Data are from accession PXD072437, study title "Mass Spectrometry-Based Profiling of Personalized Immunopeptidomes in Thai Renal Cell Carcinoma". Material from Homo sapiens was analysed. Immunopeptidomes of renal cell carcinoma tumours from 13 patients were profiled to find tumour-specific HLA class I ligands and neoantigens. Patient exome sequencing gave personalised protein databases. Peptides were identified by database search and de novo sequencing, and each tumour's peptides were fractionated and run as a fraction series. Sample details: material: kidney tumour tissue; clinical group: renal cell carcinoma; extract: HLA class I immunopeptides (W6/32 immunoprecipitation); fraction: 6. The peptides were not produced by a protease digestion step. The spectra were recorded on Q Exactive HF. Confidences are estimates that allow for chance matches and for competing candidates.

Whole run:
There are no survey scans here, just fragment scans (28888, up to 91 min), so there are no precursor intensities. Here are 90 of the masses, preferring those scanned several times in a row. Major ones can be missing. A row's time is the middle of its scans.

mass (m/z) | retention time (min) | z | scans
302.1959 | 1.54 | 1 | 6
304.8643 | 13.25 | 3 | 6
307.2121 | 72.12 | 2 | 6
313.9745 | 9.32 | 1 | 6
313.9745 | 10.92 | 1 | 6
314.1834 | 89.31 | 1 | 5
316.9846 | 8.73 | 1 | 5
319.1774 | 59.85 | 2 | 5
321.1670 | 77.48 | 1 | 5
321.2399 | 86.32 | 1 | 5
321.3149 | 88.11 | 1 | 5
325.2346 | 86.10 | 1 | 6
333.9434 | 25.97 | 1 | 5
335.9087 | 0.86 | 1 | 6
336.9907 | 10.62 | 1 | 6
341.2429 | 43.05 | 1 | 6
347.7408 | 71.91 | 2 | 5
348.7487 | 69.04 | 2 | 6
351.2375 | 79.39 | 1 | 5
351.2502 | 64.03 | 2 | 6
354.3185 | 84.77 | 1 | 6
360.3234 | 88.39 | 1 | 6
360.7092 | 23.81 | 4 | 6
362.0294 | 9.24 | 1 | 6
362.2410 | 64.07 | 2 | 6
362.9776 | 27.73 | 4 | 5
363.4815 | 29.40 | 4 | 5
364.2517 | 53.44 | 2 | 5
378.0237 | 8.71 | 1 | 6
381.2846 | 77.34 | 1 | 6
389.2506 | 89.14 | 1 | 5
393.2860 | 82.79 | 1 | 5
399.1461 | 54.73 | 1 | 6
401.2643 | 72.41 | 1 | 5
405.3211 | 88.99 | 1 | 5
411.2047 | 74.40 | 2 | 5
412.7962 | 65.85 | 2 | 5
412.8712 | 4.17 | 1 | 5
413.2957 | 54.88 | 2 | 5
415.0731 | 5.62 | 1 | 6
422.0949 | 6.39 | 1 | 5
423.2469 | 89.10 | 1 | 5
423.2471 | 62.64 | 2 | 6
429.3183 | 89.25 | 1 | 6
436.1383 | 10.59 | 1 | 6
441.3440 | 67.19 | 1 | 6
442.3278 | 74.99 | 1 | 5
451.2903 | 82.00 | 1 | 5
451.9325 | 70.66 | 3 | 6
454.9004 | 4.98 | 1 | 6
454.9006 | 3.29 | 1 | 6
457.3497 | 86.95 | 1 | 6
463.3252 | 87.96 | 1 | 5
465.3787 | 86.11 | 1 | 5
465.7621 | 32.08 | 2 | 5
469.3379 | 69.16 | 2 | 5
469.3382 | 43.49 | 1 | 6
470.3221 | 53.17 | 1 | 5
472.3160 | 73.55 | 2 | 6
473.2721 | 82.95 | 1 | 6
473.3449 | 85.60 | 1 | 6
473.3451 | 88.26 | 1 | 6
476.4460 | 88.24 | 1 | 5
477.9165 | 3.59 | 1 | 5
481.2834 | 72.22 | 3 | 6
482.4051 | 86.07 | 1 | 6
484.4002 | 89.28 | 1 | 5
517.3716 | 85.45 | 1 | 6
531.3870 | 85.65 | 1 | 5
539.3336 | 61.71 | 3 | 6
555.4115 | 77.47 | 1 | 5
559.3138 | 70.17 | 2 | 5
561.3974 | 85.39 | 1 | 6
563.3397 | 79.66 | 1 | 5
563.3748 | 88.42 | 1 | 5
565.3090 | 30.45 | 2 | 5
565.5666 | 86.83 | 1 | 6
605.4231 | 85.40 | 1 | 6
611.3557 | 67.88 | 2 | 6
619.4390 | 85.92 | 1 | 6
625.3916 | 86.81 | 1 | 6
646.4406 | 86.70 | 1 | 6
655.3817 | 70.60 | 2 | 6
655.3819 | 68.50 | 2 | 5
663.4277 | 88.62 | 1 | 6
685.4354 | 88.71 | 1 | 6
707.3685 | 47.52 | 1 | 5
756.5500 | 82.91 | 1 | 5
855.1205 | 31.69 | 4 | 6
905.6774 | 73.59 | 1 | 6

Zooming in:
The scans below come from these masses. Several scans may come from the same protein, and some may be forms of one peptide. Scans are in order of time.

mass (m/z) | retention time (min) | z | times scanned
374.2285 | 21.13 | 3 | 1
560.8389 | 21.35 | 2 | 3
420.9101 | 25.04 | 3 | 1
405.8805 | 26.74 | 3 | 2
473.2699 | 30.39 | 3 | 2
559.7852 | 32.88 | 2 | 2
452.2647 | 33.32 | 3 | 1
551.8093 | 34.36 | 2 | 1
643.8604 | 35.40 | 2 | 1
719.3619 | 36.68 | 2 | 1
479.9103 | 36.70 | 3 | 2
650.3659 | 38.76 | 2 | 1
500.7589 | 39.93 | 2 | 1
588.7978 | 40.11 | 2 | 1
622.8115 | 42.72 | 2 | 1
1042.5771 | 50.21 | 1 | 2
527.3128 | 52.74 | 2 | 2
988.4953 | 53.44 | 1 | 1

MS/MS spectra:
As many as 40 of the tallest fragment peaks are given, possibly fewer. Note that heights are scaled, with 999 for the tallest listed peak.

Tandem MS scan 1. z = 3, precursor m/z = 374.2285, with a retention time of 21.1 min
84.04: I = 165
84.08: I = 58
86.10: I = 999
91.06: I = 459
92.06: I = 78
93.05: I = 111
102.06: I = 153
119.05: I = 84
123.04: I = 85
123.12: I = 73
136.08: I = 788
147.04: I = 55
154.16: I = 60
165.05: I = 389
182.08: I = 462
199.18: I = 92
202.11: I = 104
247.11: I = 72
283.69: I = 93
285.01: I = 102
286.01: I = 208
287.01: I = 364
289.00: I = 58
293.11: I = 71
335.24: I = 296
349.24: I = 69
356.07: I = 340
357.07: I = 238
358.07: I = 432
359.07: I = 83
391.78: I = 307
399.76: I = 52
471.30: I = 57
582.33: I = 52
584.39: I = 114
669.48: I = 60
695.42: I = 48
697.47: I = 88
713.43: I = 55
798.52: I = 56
Marked peaks: y1 (182.08), b4 (471.30), b5 (584.39), b6 (697.47), b6++ (349.24), y2-H2O (293.11), b5-H2O++ (283.69), a6 (669.48), imm E-H2O (84.04), imm K-NH3 (84.08), imm L/I (86.10), imm E (102.06), imm Y (136.08)
Match: SRVKLILEY (confident)

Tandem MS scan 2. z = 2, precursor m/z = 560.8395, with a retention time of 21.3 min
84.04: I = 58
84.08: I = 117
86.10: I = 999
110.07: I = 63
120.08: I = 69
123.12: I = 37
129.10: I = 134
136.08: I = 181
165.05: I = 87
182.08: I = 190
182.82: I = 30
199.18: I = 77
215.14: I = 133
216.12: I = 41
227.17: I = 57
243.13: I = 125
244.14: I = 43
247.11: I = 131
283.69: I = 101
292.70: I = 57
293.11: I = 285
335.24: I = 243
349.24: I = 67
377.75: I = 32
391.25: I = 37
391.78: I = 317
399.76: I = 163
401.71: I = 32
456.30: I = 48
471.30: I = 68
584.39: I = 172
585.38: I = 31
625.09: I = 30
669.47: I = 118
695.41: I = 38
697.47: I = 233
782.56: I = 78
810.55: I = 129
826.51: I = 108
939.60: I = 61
Same neutral mass as scan 1, at another charge and at about the same time. Recurring here: that scan's b4, b5, b6, b6++ and y1.
Marked peaks: y1 (182.08), b2 (244.14), b4 (471.30), b5 (584.39), b5++ (292.70), b6 (697.47), b6++ (349.24), b7 (810.55), b8 (939.60), y2-H2O (293.11), b5-H2O++ (283.69), a6 (669.47), a7 (782.56), int. LI-CO (199.18), int. LE-CO (215.14), int. LI (227.17), int. LE (243.13), imm E-H2O (84.04), imm K-NH3 (84.08), imm L/I (86.10), imm Y (136.08)
Match: SRVKLILEY (confident)

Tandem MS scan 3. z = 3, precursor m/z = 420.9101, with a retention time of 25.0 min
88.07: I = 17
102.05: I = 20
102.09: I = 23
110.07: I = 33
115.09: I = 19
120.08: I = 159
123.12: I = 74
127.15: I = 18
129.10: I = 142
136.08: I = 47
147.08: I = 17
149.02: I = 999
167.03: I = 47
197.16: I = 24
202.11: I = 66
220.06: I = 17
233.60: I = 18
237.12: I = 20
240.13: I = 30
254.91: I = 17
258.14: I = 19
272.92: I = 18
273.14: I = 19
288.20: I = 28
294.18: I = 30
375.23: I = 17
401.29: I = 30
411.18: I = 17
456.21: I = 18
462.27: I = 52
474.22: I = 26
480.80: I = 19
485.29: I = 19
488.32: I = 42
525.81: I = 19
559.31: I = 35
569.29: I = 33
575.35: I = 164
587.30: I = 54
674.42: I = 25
Marked peaks: y2 (288.20), y3 (401.29), y4 (488.32), y5 (575.35), y6 (674.42), b2 (258.14), b4 (474.22), b5 (587.30), b2-H2O (240.13), b4-H2O (456.21), b5-H2O (569.29), a5 (559.31), imm E (102.05)
Match: KEESIVSSLRL (confident)

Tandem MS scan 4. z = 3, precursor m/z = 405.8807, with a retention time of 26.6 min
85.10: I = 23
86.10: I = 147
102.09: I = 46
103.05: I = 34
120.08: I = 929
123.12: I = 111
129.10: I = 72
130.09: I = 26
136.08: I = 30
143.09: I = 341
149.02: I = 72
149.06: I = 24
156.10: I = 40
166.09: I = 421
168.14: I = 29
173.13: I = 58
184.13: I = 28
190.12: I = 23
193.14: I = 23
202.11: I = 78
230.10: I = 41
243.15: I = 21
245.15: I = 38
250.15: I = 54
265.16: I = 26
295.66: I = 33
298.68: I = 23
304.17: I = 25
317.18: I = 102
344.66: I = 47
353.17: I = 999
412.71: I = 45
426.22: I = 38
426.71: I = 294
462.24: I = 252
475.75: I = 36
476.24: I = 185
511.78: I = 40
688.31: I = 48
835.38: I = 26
Marked peaks: y1 (166.09), b4++ (295.66), b5++ (353.17), b6++ (426.71), b7++ (476.24), b5-NH3 (688.31), b5-NH3++ (344.66), b6-NH3 (835.38), imm F (120.08), imm Y (136.08)
Match: RRYNDFVVF (confident)

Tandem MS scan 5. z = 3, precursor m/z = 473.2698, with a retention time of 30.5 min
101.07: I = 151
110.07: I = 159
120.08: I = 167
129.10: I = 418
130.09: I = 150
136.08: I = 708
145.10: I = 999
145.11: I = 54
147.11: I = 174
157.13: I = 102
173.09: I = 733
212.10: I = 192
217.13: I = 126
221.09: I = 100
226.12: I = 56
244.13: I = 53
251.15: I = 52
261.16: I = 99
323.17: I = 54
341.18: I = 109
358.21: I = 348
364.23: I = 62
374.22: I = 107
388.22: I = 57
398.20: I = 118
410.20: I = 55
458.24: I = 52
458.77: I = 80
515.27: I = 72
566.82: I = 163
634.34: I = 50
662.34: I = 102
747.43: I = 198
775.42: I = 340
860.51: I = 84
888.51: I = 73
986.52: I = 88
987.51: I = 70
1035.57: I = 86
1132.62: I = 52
Marked peaks: y1 (147.11), y2 (261.16), y3 (358.21), y7 (888.51), y8 (1035.57), y9 (1132.62), y9++ (566.82), b2 (173.09), y1-H2O (129.10), y1-NH3 (130.09), y2-NH3 (244.13), y3-NH3 (341.18), a2 (145.10), int. PN (212.10), int. PFNR (515.27), int. PFNRF (662.34), int. PFNRFL (775.42), imm F (120.08)
Match: TALPFNRFLPNK (confident)

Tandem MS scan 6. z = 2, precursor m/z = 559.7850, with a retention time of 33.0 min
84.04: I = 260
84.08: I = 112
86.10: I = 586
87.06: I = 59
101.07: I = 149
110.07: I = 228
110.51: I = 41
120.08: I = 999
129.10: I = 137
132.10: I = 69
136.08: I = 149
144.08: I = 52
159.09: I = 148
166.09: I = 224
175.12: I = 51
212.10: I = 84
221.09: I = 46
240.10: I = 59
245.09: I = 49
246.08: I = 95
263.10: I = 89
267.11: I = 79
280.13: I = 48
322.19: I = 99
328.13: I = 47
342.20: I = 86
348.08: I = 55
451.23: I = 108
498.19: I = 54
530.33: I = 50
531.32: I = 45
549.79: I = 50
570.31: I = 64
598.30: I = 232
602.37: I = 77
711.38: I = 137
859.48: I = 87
Marked peaks: y1 (166.09), y2 (280.13), b3 (322.19), b4 (451.23), b5 (598.30), b6 (711.38), y2-NH3 (263.10), int. HE (267.11), imm E-H2O (84.04), imm L/I (86.10), imm N (87.06), imm Q (101.07), imm H (110.07), imm F (120.08)
Match: LAHEFLQNF (confident)

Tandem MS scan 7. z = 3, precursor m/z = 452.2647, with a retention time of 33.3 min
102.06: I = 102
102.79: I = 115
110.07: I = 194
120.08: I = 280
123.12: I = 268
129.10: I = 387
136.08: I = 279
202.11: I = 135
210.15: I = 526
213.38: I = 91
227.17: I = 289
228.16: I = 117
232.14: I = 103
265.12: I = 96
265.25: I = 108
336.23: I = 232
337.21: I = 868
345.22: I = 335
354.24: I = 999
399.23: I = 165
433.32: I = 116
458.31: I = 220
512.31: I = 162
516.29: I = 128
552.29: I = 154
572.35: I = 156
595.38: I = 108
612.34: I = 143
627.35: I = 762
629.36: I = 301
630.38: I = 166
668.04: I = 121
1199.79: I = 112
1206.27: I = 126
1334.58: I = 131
Marked peaks: y3 (345.22), y4 (458.31), y5 (572.35), b3 (399.23), b4 (512.31), b5 (627.35), b11++ (612.34), imm E (102.06)
Match: RELLDVGNIGRL (confident)

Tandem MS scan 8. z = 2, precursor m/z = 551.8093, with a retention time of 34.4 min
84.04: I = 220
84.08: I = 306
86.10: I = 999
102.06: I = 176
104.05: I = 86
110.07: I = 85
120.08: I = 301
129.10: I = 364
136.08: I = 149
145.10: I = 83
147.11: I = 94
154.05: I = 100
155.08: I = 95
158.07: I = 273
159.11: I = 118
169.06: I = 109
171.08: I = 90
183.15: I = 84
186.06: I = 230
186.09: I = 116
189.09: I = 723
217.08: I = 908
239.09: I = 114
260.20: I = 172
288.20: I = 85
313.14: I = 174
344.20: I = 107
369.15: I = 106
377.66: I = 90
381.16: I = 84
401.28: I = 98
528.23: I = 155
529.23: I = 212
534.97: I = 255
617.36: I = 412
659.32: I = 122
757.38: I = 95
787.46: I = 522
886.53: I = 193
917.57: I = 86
Marked peaks: y2 (288.20), y3 (401.28), y5 (617.36), y7 (787.46), y8 (886.53), b2 (217.08), a2 (189.09), imm E-H2O (84.04), imm L/I (86.10), imm E (102.06)
Match: SEVGISELRL (confident)

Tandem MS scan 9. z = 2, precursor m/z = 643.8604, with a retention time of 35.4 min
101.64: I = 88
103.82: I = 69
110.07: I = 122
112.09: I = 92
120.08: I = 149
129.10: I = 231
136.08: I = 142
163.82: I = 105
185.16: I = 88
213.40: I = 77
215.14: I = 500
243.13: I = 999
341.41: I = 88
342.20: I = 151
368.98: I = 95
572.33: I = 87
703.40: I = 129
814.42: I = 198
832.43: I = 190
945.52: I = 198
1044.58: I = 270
Marked peaks: y6 (703.40), y7 (832.43), y8 (945.52), y9 (1044.58), b2 (243.13), b3 (342.20), y5-NH3 (572.33), y7-H2O (814.42), a2 (215.14), imm R-NH3 (112.09)
Match: IEVIENRMAVL (probable)

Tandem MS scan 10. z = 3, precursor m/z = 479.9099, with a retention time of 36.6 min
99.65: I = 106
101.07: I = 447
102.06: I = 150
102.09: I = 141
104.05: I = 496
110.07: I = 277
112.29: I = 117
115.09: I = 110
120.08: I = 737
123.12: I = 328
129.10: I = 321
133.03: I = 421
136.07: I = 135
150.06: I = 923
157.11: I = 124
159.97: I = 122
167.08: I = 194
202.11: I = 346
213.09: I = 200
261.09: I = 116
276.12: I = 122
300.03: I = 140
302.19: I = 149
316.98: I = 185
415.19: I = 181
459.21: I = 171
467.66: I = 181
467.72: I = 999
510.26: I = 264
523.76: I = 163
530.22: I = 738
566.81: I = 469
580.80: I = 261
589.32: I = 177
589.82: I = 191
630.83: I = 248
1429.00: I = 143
Marked peaks: y1 (150.06), b3 (415.19), b4 (530.22), b7++ (467.72), b9++ (580.80), y2-NH3 (261.09), b7-NH3++ (459.21), imm Q (101.07), imm E (102.06), imm M (104.05), imm F (120.08)
Match: REEDFTRILQM (confident)

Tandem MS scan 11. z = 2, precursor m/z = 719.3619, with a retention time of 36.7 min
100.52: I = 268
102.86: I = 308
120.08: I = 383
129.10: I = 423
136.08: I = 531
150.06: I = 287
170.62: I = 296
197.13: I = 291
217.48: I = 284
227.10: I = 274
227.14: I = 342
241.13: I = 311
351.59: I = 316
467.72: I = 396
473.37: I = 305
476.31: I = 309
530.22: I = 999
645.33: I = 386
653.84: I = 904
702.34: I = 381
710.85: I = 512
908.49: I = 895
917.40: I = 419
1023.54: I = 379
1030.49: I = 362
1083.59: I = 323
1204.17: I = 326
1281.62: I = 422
The same neutral mass as scan 10, in a different charge state and at about the same time. Recurring here: scan 10's b4, b7++ and y1.
Marked peaks: y1 (150.06), y7 (908.49), y8 (1023.54), y10 (1281.62), b4 (530.22), b7++ (467.72), b7-NH3 (917.40), b8-NH3 (1030.49), precursor-NH3++ (710.85), imm F (120.08)
Match: REEDFTRILQM (confident)

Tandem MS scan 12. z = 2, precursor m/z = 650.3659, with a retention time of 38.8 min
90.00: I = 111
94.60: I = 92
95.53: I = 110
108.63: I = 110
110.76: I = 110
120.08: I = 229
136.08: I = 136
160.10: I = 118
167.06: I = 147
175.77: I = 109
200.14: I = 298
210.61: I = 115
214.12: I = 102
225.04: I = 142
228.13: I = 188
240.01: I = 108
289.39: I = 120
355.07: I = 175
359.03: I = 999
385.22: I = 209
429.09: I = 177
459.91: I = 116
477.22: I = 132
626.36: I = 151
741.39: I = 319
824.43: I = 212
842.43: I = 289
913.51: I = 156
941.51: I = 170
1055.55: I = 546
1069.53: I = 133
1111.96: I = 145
Marked peaks: b3 (385.22), b5 (626.36), b6 (741.39), b7 (842.43), b8 (941.51), b9 (1055.55), b7-H2O (824.43), a8 (913.51)
Match: REVLQDTVNLL (confident)

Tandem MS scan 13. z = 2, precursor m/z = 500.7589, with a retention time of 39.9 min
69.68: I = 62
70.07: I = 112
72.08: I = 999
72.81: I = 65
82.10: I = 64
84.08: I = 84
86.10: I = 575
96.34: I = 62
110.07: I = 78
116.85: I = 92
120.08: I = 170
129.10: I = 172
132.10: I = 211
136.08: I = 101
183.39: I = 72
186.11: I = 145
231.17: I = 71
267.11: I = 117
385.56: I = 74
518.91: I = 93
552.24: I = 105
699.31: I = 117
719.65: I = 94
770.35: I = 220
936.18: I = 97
Marked peaks: y1 (132.10), y2 (231.17), b2 (267.11), b5 (552.24), b6 (699.31), b7 (770.35), imm V (72.08), imm L/I (86.10), imm H (110.07), imm F (120.08)
Match: HELGDFAVL (confident)

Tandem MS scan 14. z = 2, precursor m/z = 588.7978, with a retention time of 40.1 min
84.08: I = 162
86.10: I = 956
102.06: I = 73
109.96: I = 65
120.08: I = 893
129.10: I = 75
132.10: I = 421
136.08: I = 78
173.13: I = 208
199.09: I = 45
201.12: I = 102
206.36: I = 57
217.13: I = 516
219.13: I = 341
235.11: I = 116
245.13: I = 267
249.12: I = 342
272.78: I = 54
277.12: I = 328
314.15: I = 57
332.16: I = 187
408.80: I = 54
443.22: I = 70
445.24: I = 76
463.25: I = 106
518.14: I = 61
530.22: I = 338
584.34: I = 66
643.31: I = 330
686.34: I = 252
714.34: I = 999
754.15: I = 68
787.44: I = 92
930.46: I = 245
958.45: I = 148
Marked peaks: y1 (132.10), y2 (219.13), y4 (463.25), b4 (530.22), b5 (643.31), b6 (714.34), y2-H2O (201.12), y4-H2O (445.24), a6 (686.34), int. PF-CO (217.13), int. FS (235.11), int. PF (245.13), int. PFS-H2O (314.15), int. PFS (332.16), imm L/I (86.10), imm E (102.06), imm F (120.08)
Match: REEDLAPFSL (confident)

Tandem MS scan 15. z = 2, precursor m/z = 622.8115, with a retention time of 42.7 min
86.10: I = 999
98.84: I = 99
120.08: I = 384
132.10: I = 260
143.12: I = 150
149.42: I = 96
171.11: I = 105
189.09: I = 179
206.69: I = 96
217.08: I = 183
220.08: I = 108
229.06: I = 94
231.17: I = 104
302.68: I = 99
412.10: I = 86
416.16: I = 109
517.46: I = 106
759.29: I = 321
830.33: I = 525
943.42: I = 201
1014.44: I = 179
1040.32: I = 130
Marked peaks: y1 (132.10), y2 (231.17), b6 (759.29), b7 (830.33), b8 (943.42), b9 (1014.44), int. AV-CO (143.12), int. AV (171.11), imm L/I (86.10)
Match: HEAYEEALAVL (confident)

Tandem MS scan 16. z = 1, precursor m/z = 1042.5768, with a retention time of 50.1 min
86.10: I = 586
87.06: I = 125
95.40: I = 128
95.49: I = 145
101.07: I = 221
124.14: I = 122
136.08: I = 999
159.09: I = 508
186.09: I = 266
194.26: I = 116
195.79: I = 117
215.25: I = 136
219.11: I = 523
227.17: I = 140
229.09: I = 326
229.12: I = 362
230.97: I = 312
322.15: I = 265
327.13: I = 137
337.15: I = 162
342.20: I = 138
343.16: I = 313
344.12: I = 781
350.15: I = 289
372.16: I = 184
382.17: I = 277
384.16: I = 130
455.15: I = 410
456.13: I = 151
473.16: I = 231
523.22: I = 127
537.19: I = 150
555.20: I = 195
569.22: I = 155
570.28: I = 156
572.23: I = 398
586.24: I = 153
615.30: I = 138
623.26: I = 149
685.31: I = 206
Marked peaks: b2 (229.12), b3 (343.16), b5 (572.23), b6 (685.31), y2-H2O (227.17), b5-NH3 (555.20), imm L/I (86.10), imm N (87.06)
Match: VENNDIIIL (confident)

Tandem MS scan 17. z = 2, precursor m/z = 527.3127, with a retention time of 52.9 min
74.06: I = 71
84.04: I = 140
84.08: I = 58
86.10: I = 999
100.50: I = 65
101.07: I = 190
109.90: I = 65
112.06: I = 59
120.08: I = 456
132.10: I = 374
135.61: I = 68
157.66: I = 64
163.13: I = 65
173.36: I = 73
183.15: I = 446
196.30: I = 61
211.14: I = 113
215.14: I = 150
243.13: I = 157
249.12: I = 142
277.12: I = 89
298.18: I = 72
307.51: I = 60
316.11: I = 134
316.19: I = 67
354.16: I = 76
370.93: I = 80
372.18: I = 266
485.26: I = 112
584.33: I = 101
Marked peaks: y1 (132.10), b2 (243.13), b3 (372.18), b4 (485.26), b5 (584.33), b3-H2O (354.16), a2 (215.14), int. PI-CO (183.15), int. PI (211.14), imm E-H2O (84.04), imm L/I (86.10), imm Q (101.07)
Match: LEEIVQPII (confident)

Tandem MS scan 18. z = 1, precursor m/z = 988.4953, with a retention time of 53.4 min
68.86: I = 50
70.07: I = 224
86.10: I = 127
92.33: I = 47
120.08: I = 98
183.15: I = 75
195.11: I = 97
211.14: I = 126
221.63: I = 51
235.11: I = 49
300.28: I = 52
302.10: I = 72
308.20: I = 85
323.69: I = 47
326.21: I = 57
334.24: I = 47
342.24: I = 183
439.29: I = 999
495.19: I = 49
Marked peaks: y3 (342.24), y4 (439.29), b3 (302.10), int. PI-CO (183.15), int. PP (195.11), int. PI (211.14), int. PPI (308.20), imm P (70.07), imm L/I (86.10), imm F (120.08)
Match: GEDFTPPIL (probable)

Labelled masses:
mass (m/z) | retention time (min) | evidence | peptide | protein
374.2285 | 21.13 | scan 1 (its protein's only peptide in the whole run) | SRVKLILEY | COPS6 (rests on one peptide)
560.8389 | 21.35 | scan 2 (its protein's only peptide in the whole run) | SRVKLILEY | COPS6 (rests on one peptide)
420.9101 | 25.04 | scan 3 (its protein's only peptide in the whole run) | KEESIVSSLRL | ARFGAP3 (rests on one peptide)
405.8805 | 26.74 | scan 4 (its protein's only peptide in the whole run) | RRYNDFVVF | SNX8 (rests on one peptide)
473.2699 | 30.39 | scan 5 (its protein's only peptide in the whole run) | TALPFNRFLPNK | LMO7 (rests on one peptide)
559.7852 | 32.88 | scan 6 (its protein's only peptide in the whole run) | LAHEFLQNF | ITPR1 (rests on one peptide)
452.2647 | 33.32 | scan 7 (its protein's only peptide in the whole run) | RELLDVGNIGRL | PLCB1 (rests on one peptide)
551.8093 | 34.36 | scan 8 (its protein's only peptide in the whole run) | SEVGISELRL | FUZ (rests on one peptide)
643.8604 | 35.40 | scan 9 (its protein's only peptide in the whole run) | IEVIENRMAVL | NASP (rests on one peptide)
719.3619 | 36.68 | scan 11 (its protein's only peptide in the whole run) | REEDFTRILQM | CCT3 (rests on one peptide)
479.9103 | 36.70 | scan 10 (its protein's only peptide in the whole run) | REEDFTRILQM | CCT3 (rests on one peptide)
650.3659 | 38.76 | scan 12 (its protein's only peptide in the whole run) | REVLQDTVNLL | PCDH12 (rests on one peptide)
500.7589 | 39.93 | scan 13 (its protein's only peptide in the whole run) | HELGDFAVL | SLC39A10 (or a close relative) (rests on one peptide)
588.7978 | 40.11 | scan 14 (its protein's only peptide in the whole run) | REEDLAPFSL | RNF213 (rests on one peptide)
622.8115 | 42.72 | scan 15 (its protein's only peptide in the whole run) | HEAYEEALAVL | VPS18 (rests on one peptide)
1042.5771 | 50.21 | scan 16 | VENNDIIIL | RIGI
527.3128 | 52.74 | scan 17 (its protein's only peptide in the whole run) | LEEIVQPII | HSPA5 (rests on one peptide)
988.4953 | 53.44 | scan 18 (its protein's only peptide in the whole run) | GEDFTPPIL | HNF1A (rests on one peptide)